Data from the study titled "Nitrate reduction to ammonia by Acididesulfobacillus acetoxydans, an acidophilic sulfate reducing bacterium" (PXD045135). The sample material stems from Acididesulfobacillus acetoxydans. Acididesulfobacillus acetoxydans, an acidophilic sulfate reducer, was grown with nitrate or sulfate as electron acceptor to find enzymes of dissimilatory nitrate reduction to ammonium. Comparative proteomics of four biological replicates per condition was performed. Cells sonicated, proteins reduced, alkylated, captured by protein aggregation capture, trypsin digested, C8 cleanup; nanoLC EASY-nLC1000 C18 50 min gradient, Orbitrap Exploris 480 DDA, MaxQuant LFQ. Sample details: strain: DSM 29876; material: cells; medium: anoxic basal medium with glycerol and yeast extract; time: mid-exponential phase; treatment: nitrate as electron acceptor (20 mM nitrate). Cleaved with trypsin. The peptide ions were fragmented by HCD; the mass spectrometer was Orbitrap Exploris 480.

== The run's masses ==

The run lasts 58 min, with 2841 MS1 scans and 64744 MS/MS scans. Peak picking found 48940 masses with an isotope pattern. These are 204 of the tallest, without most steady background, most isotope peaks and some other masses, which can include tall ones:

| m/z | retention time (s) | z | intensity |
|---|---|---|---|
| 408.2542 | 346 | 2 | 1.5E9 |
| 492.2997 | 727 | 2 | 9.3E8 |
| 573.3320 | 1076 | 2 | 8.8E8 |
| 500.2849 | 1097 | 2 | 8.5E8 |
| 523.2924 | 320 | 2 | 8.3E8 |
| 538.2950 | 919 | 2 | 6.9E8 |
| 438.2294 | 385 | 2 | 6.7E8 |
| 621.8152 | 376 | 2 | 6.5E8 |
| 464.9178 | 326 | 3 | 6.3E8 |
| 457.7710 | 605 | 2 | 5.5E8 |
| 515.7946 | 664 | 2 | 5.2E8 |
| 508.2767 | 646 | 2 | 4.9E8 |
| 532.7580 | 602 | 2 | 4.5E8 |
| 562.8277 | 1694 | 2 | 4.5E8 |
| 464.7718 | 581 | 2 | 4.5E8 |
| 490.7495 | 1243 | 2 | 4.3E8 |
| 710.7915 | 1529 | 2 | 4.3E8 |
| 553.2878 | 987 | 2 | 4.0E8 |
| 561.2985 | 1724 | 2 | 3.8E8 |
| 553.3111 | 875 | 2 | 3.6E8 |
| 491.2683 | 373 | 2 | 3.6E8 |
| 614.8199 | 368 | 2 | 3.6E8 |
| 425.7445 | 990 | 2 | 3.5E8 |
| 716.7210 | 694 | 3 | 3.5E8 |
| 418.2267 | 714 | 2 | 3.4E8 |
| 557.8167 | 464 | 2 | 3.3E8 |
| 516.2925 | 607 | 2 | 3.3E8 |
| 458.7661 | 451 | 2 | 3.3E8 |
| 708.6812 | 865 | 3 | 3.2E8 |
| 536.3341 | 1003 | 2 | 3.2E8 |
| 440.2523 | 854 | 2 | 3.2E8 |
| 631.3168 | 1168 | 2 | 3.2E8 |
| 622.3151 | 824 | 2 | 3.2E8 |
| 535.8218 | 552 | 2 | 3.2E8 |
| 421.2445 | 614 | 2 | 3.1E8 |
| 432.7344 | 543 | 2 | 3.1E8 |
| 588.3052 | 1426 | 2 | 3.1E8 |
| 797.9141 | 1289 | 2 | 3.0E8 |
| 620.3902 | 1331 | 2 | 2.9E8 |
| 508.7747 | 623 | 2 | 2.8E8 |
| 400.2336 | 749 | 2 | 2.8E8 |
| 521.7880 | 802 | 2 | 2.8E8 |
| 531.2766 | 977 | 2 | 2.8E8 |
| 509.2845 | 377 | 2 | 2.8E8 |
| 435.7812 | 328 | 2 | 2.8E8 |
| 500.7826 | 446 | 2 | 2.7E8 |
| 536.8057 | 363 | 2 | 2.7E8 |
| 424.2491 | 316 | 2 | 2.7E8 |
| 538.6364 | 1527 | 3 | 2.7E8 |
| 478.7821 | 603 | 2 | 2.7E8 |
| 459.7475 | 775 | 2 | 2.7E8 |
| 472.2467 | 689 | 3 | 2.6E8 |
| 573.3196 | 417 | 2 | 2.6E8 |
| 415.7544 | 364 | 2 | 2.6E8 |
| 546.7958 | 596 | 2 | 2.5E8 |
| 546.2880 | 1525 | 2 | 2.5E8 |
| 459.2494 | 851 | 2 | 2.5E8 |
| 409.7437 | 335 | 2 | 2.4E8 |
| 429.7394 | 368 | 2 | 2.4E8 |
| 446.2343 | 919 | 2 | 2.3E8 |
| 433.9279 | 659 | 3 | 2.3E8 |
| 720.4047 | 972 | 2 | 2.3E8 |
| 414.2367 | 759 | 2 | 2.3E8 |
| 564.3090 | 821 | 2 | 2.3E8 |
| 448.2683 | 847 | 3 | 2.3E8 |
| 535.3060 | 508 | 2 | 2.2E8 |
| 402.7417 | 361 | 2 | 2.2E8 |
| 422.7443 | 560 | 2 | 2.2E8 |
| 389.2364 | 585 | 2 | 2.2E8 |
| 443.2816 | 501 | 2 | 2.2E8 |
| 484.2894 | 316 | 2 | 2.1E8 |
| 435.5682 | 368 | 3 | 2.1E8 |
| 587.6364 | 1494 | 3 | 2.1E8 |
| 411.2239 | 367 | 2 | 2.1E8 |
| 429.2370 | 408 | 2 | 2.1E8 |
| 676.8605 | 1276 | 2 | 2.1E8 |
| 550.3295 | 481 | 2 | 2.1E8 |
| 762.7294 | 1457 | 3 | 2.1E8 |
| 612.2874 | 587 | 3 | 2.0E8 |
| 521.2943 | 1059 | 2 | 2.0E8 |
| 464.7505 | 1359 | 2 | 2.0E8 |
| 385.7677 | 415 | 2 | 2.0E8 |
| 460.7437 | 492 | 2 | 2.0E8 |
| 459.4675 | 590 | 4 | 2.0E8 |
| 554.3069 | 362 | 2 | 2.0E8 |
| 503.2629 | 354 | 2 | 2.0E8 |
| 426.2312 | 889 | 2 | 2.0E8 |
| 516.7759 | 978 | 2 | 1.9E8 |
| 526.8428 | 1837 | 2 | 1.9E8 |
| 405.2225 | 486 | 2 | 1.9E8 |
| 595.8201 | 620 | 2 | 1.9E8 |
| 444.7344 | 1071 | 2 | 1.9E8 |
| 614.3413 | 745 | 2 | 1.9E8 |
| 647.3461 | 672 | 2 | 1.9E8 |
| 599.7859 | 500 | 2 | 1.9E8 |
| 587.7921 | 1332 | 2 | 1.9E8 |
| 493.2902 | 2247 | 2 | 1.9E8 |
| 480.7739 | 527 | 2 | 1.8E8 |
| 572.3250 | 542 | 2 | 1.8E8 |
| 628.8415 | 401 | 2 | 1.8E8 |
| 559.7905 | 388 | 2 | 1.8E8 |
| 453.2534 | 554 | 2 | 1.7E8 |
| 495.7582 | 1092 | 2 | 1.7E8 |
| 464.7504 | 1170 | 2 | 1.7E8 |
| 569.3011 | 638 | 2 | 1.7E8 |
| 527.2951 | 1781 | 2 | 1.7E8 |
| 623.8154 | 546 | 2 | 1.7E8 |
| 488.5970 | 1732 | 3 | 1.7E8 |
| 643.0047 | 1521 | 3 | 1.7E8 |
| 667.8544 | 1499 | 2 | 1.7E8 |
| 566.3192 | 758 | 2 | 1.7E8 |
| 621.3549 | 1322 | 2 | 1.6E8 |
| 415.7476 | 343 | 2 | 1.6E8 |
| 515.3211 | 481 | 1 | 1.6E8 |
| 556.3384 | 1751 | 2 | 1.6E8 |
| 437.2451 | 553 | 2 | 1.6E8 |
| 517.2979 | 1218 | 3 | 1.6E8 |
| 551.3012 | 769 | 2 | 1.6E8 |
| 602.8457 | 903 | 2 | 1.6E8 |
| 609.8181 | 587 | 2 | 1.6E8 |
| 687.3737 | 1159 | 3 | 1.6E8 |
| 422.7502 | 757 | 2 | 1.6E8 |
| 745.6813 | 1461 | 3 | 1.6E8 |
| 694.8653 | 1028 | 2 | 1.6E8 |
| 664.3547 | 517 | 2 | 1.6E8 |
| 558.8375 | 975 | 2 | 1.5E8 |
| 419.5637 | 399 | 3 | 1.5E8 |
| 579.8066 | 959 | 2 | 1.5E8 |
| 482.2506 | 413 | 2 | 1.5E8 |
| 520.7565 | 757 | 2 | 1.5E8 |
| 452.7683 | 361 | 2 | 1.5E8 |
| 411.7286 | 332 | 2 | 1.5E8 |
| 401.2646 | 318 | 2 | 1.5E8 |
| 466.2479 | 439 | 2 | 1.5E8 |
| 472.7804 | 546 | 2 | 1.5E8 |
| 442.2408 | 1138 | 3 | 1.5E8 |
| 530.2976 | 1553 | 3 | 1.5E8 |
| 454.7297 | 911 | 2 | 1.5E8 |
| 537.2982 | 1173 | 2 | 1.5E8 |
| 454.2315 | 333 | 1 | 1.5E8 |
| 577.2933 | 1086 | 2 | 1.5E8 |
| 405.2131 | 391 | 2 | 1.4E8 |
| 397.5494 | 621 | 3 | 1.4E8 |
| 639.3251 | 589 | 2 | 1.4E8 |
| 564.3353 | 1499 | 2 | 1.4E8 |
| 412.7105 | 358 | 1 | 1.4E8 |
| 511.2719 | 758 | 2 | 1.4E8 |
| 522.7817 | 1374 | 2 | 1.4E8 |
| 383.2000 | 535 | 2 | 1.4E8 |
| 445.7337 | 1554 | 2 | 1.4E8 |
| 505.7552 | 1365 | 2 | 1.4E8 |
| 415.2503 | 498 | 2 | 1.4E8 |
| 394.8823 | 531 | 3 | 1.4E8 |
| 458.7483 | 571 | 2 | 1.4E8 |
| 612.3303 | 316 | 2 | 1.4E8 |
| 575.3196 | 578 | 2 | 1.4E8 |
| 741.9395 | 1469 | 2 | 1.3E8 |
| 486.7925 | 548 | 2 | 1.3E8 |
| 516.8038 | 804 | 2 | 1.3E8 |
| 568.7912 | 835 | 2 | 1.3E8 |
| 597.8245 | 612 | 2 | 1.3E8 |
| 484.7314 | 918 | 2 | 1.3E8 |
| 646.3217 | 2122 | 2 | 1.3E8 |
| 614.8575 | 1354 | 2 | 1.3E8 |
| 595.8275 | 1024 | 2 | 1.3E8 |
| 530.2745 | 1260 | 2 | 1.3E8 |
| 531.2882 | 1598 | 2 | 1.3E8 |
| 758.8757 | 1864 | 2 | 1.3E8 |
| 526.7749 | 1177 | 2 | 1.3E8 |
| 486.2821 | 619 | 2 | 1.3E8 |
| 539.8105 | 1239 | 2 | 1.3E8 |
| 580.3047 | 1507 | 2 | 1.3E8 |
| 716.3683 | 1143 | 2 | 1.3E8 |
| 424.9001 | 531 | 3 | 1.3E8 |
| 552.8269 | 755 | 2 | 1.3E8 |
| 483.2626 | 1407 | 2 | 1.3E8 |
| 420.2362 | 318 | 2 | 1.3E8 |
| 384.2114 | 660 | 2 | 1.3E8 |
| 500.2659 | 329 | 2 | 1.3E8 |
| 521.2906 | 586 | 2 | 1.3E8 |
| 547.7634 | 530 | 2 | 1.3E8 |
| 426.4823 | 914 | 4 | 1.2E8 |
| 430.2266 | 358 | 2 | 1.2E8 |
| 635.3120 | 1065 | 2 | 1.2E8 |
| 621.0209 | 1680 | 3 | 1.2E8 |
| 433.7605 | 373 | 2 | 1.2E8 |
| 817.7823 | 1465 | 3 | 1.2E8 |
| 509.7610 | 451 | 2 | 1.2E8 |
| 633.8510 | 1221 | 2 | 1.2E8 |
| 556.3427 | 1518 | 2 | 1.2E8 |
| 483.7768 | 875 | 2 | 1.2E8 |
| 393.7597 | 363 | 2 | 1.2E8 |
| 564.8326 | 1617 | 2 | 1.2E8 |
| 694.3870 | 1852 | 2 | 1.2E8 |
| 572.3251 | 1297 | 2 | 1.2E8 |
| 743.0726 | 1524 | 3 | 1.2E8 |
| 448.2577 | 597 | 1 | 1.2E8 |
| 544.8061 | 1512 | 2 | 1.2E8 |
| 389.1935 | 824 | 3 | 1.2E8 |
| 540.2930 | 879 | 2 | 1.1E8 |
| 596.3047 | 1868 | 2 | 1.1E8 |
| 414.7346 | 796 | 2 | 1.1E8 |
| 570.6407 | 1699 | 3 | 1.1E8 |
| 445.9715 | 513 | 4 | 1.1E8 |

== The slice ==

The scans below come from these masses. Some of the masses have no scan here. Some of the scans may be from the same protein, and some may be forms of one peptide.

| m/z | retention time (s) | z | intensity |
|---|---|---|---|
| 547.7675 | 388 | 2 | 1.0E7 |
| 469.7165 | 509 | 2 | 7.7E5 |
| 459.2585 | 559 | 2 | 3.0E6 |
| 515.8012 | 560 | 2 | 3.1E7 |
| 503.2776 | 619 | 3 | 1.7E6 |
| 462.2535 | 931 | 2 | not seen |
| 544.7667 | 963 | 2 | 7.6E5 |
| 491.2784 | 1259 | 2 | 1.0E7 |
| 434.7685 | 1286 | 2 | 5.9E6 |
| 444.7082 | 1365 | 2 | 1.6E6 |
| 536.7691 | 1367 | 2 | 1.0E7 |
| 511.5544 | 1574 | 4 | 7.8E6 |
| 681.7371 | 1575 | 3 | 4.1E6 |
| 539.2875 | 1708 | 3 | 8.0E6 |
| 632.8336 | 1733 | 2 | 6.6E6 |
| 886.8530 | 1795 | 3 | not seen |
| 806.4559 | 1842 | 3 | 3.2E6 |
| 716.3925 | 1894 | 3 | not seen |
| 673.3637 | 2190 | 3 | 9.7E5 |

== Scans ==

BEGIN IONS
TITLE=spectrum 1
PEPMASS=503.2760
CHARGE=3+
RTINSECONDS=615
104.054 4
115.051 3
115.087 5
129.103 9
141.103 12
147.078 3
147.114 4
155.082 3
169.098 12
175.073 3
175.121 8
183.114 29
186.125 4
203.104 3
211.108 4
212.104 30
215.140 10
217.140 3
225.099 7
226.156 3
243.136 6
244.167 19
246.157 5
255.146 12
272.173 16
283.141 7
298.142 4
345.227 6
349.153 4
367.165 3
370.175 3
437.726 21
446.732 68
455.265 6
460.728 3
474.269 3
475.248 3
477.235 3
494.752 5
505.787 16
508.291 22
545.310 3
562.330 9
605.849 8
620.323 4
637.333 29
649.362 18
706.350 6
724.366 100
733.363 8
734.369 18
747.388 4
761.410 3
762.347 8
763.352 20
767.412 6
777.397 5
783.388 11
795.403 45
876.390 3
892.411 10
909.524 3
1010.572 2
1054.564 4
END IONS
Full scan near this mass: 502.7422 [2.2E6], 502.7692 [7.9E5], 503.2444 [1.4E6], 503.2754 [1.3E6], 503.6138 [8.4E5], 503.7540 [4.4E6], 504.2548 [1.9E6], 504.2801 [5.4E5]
Ion assignments: 147.114 is y1 +K | 244.167 is y2 +P | 909.524 is y8 | 455.265 is y8(2+) | 1010.572 is y9 +T | 505.787 is y9(2+) | 562.330 is y10(2+) +L | 605.849 is y11(2+) +S | 649.362 is y12(2+) +S | 211.108 is b2 +(pyro)-EV | 298.142 is b3 +S | 129.103 is y1-H2O | 226.156 is y2-H2O | 367.165 is b4-H2O | 183.114 is a2
Best match: (pyro)-EVSSLTGEKTHLPK
How sure: 0.70

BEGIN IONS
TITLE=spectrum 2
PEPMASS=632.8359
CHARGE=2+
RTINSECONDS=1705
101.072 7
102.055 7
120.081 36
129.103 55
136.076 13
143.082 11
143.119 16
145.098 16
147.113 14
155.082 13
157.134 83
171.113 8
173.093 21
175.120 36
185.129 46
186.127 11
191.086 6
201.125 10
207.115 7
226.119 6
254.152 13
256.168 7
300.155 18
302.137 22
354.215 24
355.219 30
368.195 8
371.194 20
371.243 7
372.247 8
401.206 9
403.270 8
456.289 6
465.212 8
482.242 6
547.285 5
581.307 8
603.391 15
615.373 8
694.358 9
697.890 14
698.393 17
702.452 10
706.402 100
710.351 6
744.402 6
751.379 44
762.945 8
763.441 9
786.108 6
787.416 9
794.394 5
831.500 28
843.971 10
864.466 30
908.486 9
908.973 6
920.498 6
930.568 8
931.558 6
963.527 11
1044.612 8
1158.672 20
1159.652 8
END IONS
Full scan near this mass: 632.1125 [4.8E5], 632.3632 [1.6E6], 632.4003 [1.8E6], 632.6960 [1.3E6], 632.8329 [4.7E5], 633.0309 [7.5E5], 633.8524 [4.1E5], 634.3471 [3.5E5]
Ion assignments: 175.120 is y1 +R | 547.285 is y5 | 694.358 is y6 +F | 751.379 is y7 +G | 864.466 is y8 +L | 963.527 is y9 +V | 173.093 is b2 +TA | 302.137 is b3 +E | 401.206 is b4 +V | 155.082 is b2-H2O | 145.098 is a2 | 300.155 is int(AEV) | 102.055 is E immonium | 120.081 is F immonium
Best match: TAEVLGFDVSAR
How sure: 0.99
Probably mixed in: ALADLPGVNNVEVSLAGKK, charge 3, m/z 632.36; its peaks: 147.113 is y1 | 185.129 is b2 | 256.168 is b3 | 371.194 is b4 | 403.270 is y4 | 603.391 is y6 | 702.452 is y7 | 831.500 is y8 | 930.568 is y9 | 1044.612 is y10

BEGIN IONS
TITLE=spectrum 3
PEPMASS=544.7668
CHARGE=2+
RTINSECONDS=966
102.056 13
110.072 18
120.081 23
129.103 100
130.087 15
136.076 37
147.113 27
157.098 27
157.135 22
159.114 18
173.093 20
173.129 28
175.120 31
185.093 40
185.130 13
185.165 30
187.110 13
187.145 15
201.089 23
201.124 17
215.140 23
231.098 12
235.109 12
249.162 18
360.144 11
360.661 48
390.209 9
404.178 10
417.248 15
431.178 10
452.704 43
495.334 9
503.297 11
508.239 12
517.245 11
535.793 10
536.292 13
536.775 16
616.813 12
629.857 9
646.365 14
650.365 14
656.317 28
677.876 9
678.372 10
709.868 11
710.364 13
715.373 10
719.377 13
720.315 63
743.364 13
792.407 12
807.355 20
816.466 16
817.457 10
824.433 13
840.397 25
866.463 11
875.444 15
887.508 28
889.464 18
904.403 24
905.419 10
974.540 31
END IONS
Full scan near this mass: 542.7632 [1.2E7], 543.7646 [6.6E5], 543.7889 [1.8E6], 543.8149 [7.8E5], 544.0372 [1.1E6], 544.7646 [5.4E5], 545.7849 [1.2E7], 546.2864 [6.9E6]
Ion assignments: 175.120 is y1 +R | 508.239 is y3 +WM(ox) | 720.315 is y5 +PD | 360.661 is y5(2+) | 807.355 is y6 +S | 404.178 is y6(2+) | 904.403 is y7 +P | 452.704 is y7(2+) | 185.130 is b2 +IA | 656.317 is y5-CH4SO | 157.135 is a2
Best match: IAPSPDWM(ox)R
How sure: 0.99

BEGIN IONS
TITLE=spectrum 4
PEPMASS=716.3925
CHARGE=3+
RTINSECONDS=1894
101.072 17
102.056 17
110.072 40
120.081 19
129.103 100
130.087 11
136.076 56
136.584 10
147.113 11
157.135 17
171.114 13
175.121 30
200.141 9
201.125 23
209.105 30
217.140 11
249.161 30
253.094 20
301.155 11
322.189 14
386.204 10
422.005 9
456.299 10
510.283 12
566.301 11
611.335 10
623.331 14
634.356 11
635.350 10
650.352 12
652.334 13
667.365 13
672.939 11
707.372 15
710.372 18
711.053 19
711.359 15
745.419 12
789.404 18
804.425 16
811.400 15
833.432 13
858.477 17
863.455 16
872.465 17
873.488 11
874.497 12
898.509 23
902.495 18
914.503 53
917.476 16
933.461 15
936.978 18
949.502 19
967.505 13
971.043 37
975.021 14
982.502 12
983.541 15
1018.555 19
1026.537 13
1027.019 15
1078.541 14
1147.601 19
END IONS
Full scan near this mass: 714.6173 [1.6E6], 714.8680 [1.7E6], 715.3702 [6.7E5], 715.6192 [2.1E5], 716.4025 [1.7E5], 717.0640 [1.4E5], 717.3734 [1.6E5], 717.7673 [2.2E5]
Ion assignments: 175.121 is y1 +R | 634.356 is y5 | 949.502 is y8 +SEV | 1078.541 is y9 +E | 917.476 is y18(2+) | 200.141 is b2 +KA | 707.372 is b15(2+) | 863.455 is b18-NH3(2+) | 102.056 is E immonium
Best match: KALGLAGVMGGLESEVTEKTR at M+1
How sure: 0.90

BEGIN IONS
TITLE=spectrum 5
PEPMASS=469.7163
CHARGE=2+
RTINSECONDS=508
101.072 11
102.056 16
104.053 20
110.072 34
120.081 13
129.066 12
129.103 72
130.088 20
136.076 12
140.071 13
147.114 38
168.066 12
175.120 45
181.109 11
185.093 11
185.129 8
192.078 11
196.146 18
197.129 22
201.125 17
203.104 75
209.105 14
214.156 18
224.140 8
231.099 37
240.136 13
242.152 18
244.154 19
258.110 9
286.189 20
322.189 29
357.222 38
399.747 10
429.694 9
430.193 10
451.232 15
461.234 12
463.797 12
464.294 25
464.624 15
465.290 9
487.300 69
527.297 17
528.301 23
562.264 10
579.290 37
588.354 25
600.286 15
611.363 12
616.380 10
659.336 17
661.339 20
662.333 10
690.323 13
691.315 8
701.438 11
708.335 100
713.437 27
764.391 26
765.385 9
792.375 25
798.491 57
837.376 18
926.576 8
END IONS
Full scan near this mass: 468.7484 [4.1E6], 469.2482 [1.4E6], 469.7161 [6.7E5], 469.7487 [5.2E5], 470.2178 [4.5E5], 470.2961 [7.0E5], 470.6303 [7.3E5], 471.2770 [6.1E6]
Ion assignments: 175.120 is y1 +R | 322.189 is y2 +F | 451.232 is y3 +E | 579.290 is y4 +Q | 708.335 is y5 +E | 837.376 is y6 +E | 231.099 is b2 +TE | 562.264 is y4-NH3 | 690.323 is y5-H2O | 203.104 is a2 | 101.072 is Q immonium | 102.056 is E immonium | 120.081 is F immonium
Best match: TEEQEFR
How sure: 0.99
Probably mixed in: QILQKPLTPSKR, charge 3, m/z 470.29; its peaks: 242.152 is b2 | 487.300 is y4 | 701.438 is y6 | 798.491 is y7 | 926.576 is y8

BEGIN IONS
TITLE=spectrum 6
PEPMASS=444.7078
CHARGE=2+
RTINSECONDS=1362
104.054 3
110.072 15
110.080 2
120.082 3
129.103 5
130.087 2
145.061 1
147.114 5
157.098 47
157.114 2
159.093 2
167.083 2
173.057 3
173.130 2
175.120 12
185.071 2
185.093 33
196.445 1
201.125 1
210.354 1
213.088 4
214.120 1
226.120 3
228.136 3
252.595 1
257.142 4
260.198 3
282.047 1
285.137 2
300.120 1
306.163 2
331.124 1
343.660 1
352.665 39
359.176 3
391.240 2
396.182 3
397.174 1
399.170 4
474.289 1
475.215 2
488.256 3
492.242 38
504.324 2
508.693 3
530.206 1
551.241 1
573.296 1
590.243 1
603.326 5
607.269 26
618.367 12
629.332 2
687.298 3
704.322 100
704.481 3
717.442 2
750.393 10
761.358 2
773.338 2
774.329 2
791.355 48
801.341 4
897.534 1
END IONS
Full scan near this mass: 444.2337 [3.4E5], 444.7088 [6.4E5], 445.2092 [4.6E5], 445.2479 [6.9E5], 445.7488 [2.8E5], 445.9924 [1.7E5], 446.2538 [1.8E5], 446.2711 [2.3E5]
Ion assignments: 175.120 is y1 +R | 306.163 is y2 +M | 492.242 is y3 +W | 607.269 is y4 +D | 704.322 is y5 +P | 352.665 is y5(2+) | 791.355 is y6 +S | 396.182 is y6(2+) | 185.093 is b2 +PS | 397.174 is b4 +PD | 475.215 is y3-NH3 | 590.243 is y4-NH3 | 687.298 is y5-NH3 | 343.660 is y5-H2O(2+) | 773.338 is y6-H2O | 774.329 is y6-NH3 | 167.083 is b2-H2O | 157.098 is a2 | 213.088 is int(PD) | 300.120 is int(SPD) | 399.170 is int(PDW) | 530.206 is int(PDWM) | 104.054 is M immonium | 159.093 is W immonium
Best match: PSPDWMR
How sure: 0.99

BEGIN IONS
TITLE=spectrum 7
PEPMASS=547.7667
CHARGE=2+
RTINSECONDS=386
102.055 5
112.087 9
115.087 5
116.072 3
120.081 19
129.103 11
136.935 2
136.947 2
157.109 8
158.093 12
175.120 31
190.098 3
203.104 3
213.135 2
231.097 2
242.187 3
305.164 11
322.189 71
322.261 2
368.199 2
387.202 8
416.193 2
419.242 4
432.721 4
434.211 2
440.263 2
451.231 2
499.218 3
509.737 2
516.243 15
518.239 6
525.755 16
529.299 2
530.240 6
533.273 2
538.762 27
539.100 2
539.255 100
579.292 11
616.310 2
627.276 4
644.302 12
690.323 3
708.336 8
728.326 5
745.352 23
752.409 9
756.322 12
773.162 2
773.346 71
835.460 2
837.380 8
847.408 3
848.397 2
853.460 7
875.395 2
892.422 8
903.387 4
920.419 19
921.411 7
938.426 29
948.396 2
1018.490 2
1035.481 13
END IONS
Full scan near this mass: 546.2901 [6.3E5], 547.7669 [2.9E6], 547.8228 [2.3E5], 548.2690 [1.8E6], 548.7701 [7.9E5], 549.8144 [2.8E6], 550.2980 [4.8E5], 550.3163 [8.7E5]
Against scan 5, the neutral mass is about 156.10 Da heavier. Recurring here: scan 5's y1, y2, y3, y4, y5 and y6. Shifted by that mass: scan 5's b2 to 387.202 (b3 here).
Ion assignments: 175.120 is y1 +R | 322.189 is y2 +F | 451.231 is y3 +E | 579.292 is y4 +Q | 708.336 is y5 +E | 837.380 is y6 +E | 938.426 is y7 +T | 387.202 is b3 +RTE | 516.243 is b4 +E | 644.302 is b5 +Q | 773.346 is b6 +E | 920.419 is b7 +F | 157.109 is y1-H2O | 158.093 is y1-NH3 | 305.164 is y2-NH3 | 434.211 is y3-NH3 | 690.323 is y5-H2O | 499.218 is b4-NH3 | 627.276 is b5-NH3 | 756.322 is b6-NH3 | 903.387 is b7-NH3 | 616.310 is a5 | 745.352 is a6 | 892.422 is a7 | 538.762 is precursor-H2O(2+) | 539.255 is precursor-NH3(2+) | 203.104 is int(TE-CO) | 231.097 is int(TE) | 102.055 is E immonium | 112.087 is R-NH3 immonium | 120.081 is F immonium
Best match: RTEEQEFR
How sure: 0.99

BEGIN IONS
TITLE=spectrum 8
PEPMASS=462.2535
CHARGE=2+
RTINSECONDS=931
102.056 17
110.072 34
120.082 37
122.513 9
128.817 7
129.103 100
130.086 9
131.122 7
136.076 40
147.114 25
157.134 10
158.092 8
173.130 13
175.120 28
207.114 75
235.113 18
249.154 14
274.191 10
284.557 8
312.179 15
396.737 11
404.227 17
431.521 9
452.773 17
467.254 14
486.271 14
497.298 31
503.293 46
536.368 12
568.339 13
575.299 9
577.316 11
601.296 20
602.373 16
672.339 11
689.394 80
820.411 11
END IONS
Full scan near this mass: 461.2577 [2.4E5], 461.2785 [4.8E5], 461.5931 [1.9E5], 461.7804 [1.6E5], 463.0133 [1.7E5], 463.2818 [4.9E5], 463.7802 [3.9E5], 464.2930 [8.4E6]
Ion assignments: 175.120 is y1 +R | 404.227 is y4 +TGA | 503.293 is y5 +V | 602.373 is y6 +V | 689.394 is y7 +S | 158.092 is y1-NH3 | 486.271 is y5-NH3 | 207.114 is a2 | 120.082 is F immonium
Best match: SFSVVTGAR
How sure: 0.99

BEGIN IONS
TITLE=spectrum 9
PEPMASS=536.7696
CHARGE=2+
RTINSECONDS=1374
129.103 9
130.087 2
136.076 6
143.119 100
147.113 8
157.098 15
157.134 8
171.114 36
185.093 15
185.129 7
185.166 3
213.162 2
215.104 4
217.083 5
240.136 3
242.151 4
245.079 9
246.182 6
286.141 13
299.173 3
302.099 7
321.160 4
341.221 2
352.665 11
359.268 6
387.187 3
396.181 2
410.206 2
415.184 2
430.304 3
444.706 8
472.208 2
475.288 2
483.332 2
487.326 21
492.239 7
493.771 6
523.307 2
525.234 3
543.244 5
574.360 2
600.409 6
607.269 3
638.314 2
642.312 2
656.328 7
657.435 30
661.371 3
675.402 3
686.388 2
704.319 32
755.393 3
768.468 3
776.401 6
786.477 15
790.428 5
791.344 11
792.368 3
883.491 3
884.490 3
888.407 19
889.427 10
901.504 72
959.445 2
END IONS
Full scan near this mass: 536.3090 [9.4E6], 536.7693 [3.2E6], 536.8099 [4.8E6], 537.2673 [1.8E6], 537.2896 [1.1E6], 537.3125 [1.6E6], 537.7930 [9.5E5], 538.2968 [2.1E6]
Compared with scan 3, the neutral mass is about 15.99 Da lighter. Recurring here: scan 3's b2. Shifted by that mass, divided by the ion's charge: scan 3's y3 to 492.239, y5 to 704.319, y5(2+) to 352.665, y6 to 791.344, y6(2+) to 396.181.
Ion assignments: 492.239 is y3 +WMR | 607.269 is y4 +D | 704.319 is y5 +P | 352.665 is y5(2+) | 791.344 is y6 +S | 396.181 is y6(2+) | 888.407 is y7 +P | 444.706 is y7(2+) | 959.445 is y8 +A | 185.129 is b2 +IA | 157.134 is a2
Best match: IAPSPDWMR
How sure: 0.99
Probably mixed in: EKVLAYLDTVEKAK, charge 3, m/z 536.31; its peaks: 147.113 is y1 | 475.288 is y4 | 574.360 is y5 | 675.402 is y6 | 790.428 is y7

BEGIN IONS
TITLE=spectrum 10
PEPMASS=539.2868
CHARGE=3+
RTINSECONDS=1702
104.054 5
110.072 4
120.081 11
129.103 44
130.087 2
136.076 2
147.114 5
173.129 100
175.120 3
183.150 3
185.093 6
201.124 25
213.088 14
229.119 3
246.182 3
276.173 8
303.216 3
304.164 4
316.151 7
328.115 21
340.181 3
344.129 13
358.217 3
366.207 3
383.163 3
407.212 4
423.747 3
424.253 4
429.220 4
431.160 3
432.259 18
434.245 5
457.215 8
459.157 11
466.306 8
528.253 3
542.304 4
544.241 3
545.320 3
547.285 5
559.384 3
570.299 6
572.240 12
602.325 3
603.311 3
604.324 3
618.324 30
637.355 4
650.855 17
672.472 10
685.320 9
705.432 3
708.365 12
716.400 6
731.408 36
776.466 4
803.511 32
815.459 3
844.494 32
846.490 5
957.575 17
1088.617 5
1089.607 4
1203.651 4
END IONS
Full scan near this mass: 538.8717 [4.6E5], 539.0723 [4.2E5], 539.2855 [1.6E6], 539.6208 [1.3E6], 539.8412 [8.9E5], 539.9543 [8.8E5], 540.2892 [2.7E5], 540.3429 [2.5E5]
Ion assignments: 147.114 is y1 +K | 303.216 is y2 +R | 432.259 is y3 +E | 547.285 is y4 +D | 618.324 is y5 +A | 731.408 is y6 +I | 366.207 is y6(2+) | 844.494 is y7 +L | 957.575 is y8 +L | 1088.617 is y9 +M | 1203.651 is y10 +D | 602.325 is y10(2+) | 650.855 is y11(2+) +P | 708.365 is y12(2+) +D | 201.124 is b2 +SL | 316.151 is b3 +D | 129.103 is y1-H2O | 130.087 is y1-NH3 | 173.129 is a2 | 185.093 is int(DP-CO) | 213.088 is int(DP) | 229.119 is int(LD) | 328.115 is int(DPD) | 344.129 is int(PDM) | 358.217 is int(MLL) | 457.215 is int(PDML) | 459.157 is int(DPDM) | 570.299 is int(PDMLL) | 104.054 is M immonium
Best match: SLDPDMLLIADERK
How sure: 0.99
Probably mixed in: FKMLLTVVK, charge 2, m/z 539.84; its peaks: 246.182 is y2 | 276.173 is b2 | 407.212 is b3 | 559.384 is y5 | 672.472 is y6 | 803.511 is y7

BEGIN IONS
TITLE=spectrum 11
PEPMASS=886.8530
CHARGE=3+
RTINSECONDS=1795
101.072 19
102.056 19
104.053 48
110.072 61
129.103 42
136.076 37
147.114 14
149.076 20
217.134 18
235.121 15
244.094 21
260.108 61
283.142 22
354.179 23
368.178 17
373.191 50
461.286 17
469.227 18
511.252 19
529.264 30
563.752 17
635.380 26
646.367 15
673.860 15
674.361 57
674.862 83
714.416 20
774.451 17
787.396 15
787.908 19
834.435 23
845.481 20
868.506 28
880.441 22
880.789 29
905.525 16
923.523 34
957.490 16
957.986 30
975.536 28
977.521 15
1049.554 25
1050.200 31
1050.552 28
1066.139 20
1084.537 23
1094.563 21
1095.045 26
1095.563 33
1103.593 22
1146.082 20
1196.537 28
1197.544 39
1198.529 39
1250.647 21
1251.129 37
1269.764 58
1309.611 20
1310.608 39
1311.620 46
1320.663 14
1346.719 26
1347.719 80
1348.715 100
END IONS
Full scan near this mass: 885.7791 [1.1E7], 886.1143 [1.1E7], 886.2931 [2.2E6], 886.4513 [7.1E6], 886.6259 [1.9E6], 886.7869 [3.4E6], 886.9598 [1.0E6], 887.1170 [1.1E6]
Ion assignments: 147.114 is y1 +K | 1269.764 is y12 | 635.380 is y12(2+) | 868.506 is y17(2+) | 529.264 is b5 | 923.523 is b9 | 129.103 is y1-H2O | 511.252 is b5-H2O | 905.525 is b9-H2O | 102.056 is a1 | 101.072 is Q immonium
Best match: EGDKVPLALPGAQLPNGLTIQASKLK
How sure: 0.60
Probably mixed in: MVHTPWNEEAIPFQEAAEIGTRK, charge 3, m/z 885.45; its peaks: 368.178 is b3 | 461.286 is y4 | 469.227 is b4 | 774.451 is y7 | 845.481 is y8 | 1346.719 is y12

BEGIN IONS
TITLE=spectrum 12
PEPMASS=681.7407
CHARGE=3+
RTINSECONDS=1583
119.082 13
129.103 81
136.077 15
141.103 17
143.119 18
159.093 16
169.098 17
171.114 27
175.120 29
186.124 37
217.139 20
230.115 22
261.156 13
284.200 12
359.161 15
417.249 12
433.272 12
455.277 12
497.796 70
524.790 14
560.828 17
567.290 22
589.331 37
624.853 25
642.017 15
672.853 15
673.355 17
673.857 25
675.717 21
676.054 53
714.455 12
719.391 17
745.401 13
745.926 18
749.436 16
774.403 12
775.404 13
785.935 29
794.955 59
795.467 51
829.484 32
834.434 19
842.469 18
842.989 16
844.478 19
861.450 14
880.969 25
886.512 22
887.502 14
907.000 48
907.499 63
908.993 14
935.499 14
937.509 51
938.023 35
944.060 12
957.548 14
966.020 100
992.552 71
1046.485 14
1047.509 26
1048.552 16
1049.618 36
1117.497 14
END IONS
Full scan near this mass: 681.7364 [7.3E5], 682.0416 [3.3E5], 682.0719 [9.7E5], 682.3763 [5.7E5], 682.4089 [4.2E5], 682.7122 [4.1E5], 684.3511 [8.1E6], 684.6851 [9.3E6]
Ion assignments: 175.120 is y1 +R | 433.272 is y8(2+) | 497.796 is y9(2+) +E | 794.955 is y15(2+) | 171.114 is b2 +LG | 455.277 is b5 +AGR | 1049.618 is b11 | 745.926 is b15(2+) | 886.512 is b18(2+) +LPA | 749.436 is y7-NH3 | 842.469 is b17-NH3(2+) | 143.119 is a2 | 675.717 is precursor-H2O(3+) | 676.054 is precursor-NH3(3+) | 284.200 is int(LGL)
Best match: LGAGRPLGLVDEVGRLPAPR
How sure: 0.90

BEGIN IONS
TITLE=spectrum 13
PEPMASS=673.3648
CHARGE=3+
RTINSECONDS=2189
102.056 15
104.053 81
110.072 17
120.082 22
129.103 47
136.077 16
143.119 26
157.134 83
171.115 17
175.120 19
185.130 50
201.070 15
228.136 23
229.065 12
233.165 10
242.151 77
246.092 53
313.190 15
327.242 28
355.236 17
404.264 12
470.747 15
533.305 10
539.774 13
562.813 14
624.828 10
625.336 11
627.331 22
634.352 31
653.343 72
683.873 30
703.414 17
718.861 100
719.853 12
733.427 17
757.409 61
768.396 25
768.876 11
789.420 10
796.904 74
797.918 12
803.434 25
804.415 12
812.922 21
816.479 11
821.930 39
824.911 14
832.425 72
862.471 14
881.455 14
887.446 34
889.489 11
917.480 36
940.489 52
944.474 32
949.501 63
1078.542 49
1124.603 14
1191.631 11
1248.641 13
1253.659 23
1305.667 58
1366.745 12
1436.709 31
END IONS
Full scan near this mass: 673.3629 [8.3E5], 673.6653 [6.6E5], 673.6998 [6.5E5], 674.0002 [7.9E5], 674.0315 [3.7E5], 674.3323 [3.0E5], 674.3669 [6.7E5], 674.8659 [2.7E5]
Ion assignments: 175.120 is y1 +R | 404.264 is y3 +KT | 533.305 is y4 +E | 634.352 is y5 +T | 733.427 is y6 +V | 862.471 is y7 +E | 949.501 is y8 +S | 1078.542 is y9 +E | 539.774 is y9(2+) | 1191.631 is y10 +L | 1248.641 is y11 +G | 624.828 is y11(2+) | 1305.667 is y12 +G | 653.343 is y12(2+) | 1436.709 is y13 +M | 718.861 is y13(2+) | 768.396 is y14(2+) +V | 796.904 is y15(2+) +G | 832.425 is y16(2+) +A | 917.480 is y18(2+) +GL | 185.130 is b2 +AL | 242.151 is b3 +G | 355.236 is b4 +L | 157.134 is a2 | 327.242 is a4 | 143.119 is int(LG-CO) | 171.115 is int(LG) | 228.136 is int(AGV) | 102.056 is E immonium | 104.053 is M immonium
Best match: ALGLAGVMGGLESEVTEKTR
How sure: 0.99
Probably mixed in: MNMEFIEAIHELEKER, charge 3, m/z 673.67; its peaks: 246.092 is b2 | 803.434 is y6 | 940.489 is y7 | 1253.659 is y10 | 1366.745 is y11

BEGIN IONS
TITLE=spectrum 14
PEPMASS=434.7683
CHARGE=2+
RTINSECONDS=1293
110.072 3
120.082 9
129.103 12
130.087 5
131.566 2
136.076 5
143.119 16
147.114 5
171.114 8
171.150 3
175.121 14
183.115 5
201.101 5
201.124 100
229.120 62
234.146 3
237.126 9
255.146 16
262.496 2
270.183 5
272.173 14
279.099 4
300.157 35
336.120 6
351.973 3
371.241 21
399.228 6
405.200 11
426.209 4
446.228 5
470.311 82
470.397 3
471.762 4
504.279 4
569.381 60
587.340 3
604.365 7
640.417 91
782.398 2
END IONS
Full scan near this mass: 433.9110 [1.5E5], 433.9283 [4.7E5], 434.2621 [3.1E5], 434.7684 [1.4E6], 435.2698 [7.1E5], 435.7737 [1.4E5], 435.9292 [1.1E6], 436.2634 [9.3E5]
Ion assignments: 175.121 is y1 +R | 272.173 is y2 +P | 371.241 is y3 +V | 470.311 is y4 +V | 569.381 is y5 +V | 640.417 is y6 +A | 229.120 is b2 +DL | 300.157 is b3 +A | 399.228 is b4 +V | 255.146 is y2-NH3 | 201.124 is a2 | 143.119 is int(AV-CO) | 171.114 is int(AV) | 270.183 is int(AVV)
Best match: DLAVVVPR
How sure: 0.99

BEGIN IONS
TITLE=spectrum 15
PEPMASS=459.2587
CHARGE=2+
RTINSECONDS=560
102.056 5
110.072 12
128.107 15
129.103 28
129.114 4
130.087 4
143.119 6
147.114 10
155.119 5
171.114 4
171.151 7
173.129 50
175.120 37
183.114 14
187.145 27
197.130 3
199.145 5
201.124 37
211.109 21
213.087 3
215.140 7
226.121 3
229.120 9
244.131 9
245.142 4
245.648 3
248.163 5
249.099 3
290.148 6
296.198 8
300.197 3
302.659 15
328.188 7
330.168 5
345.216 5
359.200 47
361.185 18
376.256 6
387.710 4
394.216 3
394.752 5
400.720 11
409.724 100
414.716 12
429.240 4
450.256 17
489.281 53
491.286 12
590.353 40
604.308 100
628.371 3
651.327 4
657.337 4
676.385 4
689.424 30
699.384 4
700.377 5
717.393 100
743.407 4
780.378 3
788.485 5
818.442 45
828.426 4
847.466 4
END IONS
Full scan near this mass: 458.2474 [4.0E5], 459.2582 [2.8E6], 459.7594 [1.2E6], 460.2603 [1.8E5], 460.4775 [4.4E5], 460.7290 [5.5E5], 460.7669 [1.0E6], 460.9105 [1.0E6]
Ion assignments: 175.120 is y1 +R | 290.148 is y2 +D | 361.185 is y3 +A | 489.281 is y4 +K | 245.142 is y4(2+) | 604.308 is y5 +D | 302.659 is y5(2+) | 717.393 is y6 +L | 359.200 is y6(2+) | 818.442 is y7 +T | 409.724 is y7(2+) | 201.124 is b2 +VT | 429.240 is b4 +LD | 628.371 is b6 +KA | 699.384 is y6-H2O | 400.720 is y7-H2O(2+) | 183.114 is b2-H2O | 296.198 is b3-H2O | 173.129 is a2 | 450.256 is precursor-H2O(2+) | 187.145 is int(TL-CO) | 197.130 is int(TL-H2O) | 215.140 is int(TL) | 229.120 is int(LD) | 244.131 is int(DK) | 330.168 is int(TLD) | 129.114 is R immonium
Best match: VTLDKADR
How sure: 0.99

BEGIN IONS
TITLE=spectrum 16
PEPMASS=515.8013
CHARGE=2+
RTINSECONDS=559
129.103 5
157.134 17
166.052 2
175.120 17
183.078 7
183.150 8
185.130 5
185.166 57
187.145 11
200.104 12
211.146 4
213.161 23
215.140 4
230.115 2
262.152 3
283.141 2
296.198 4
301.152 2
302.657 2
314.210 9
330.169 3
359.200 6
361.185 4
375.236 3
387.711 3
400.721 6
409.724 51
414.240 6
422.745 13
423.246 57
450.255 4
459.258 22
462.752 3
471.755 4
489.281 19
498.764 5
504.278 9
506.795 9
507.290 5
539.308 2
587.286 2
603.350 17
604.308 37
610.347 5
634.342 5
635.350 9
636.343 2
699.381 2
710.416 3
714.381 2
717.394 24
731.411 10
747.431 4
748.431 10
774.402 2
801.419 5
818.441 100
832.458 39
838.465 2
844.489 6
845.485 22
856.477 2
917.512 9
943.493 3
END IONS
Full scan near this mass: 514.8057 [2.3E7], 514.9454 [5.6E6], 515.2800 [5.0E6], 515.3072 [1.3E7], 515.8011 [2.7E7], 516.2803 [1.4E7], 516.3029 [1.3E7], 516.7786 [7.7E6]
Relative to scan 15, the neutral mass is about 113.09 Da heavier. The two peak together, so the shorter may have broken off the longer in the ion source. Shared peaks include scan 15's y3, y4, y5, y5(2+), y6, y6(2+), y7 and y7(2+). Shifted by that mass: scan 15's b2 to 314.210 (b3 here).
Ion assignments: 175.120 is y1 +R | 361.185 is y3 +AD | 489.281 is y4 +K | 604.308 is y5 +D | 302.657 is y5(2+) | 717.394 is y6 +L | 359.200 is y6(2+) | 818.441 is y7 +T | 409.724 is y7(2+) | 917.512 is y8 +V | 459.258 is y8(2+) | 213.161 is b2 +LV | 314.210 is b3 +T | 856.477 is b8 | 587.286 is y5-NH3 | 699.381 is y6-H2O | 801.419 is y7-NH3 | 400.721 is y7-H2O(2+) | 450.255 is y8-H2O(2+) | 296.198 is b3-H2O | 838.465 is b8-H2O | 185.166 is a2 | 506.795 is precursor-H2O(2+) | 507.290 is precursor-NH3(2+) | 187.145 is int(TL-CO) | 215.140 is int(TL) | 330.169 is int(TLD)
Best match: LVTLDKADR
How sure: 0.99
Probably mixed in: AQTQVELSR, charge 2, m/z 516.28; its peaks: 200.104 is b2 | 262.152 is y2 | 301.152 is b3 | 375.236 is y3 | 504.278 is y4 | 603.350 is y5 | 731.411 is y6 | 832.458 is y7

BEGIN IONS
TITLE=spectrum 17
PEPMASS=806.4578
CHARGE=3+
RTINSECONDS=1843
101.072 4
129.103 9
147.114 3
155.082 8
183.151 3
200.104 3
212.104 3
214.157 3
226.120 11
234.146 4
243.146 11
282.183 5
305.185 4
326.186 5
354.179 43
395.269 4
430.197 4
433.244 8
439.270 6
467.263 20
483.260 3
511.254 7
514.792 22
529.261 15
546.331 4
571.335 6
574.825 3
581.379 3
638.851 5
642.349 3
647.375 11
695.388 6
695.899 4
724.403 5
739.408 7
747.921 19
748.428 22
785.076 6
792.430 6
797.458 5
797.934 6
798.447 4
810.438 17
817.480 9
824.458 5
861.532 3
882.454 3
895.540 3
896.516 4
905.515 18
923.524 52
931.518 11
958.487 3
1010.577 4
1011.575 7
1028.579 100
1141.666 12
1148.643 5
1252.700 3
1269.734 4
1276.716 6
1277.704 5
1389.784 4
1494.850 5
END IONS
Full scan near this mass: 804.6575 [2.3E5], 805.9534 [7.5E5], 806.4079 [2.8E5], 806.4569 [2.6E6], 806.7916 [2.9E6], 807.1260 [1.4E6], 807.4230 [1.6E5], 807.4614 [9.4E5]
Ion assignments: 147.114 is y1 +K | 234.146 is y2 +S | 305.185 is y3 +A | 433.244 is y4 +Q | 546.331 is y5 +I | 647.375 is y6 +T | 817.480 is y8 +GL | 931.518 is y9 +N | 1028.579 is y10 +P | 514.792 is y10(2+) | 1141.666 is y11 +L | 571.335 is y11(2+) | 1269.734 is y12 +Q | 1494.850 is y15 +PGA | 747.921 is y15(2+) | 896.516 is y18(2+) +LAL | 430.197 is b4 | 529.261 is b5 +V | 739.408 is b7 +PL | 810.438 is b8 +A | 923.524 is b9 +L | 1148.643 is b12 +PGA | 574.825 is b12(2+) | 1276.716 is b13 +Q | 638.851 is b13(2+) | 1389.784 is b14 +L | 695.388 is b14(2+) | 129.103 is y1-H2O | 1010.577 is y10-H2O | 1252.700 is y12-NH3 | 511.254 is b5-H2O | 792.430 is b8-H2O | 905.515 is b9-H2O | 155.082 is int(PG) | 200.104 is int(AQ) | 212.104 is int(PN) | 226.120 is int(PGA) | 282.183 is int(PLA) | 354.179 is int(PGAQ) | 395.269 is int(PLAL) | 467.263 is int(PGAQL) | 483.260 is int(PNGLT) | 101.072 is Q immonium | 748.428 is y15(2+) M+1
Best match: EGDKVPLALPGAQLPNGLTIQASK
How sure: 0.99

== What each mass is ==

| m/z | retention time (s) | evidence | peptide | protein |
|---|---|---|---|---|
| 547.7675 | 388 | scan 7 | RTEEQEFR | pheT |
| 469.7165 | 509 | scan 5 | TEEQEFR | pheT |
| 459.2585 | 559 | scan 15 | VTLDKADR | pheT |
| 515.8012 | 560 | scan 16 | LVTLDKADR | pheT |
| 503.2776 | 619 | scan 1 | (pyro)-EVSSLTGEKTHLPK (uncertain) | pheT, if the peptide is right |
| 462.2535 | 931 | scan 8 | SFSVVTGAR | pheT |
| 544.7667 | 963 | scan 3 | IAPSPDWM(ox)R | pheT |
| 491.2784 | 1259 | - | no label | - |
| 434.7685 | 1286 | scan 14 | DLAVVVPR | pheT |
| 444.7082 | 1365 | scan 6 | PSPDWMR | pheT |
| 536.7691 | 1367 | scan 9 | IAPSPDWMR | pheT |
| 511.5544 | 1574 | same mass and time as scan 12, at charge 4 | LGAGRPLGLVDEVGRLPAPR | pheT |
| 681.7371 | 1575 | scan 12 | LGAGRPLGLVDEVGRLPAPR | pheT |
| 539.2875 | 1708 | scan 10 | SLDPDMLLIADERK | pheT |
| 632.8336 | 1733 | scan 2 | TAEVLGFDVSAR | pheT |
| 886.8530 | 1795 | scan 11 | EGDKVPLALPGAQLPNGLTIQASKLK (uncertain) | pheT, if the peptide is right |
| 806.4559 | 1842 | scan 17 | EGDKVPLALPGAQLPNGLTIQASK | pheT |
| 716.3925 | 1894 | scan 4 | KALGLAGVMGGLESEVTEKTR at M+1 | pheT |
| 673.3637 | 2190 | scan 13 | ALGLAGVMGGLESEVTEKTR | pheT |

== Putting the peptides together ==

- Scans 2, 3, 4, 5, 6, 7, 8, 9, 10, 12, 13, 14, 15, 16 and 17: 14 peptides of Phenylalanine--tRNA ligase beta subunit (pheT, A0A8S0WEA0). These scans cover residues 73-81, 85-108, 235-243, 295-337, 391-410, 419-430, 494-501 and 717-724 of its 804 residues. Scans 1 and 11 may belong here too.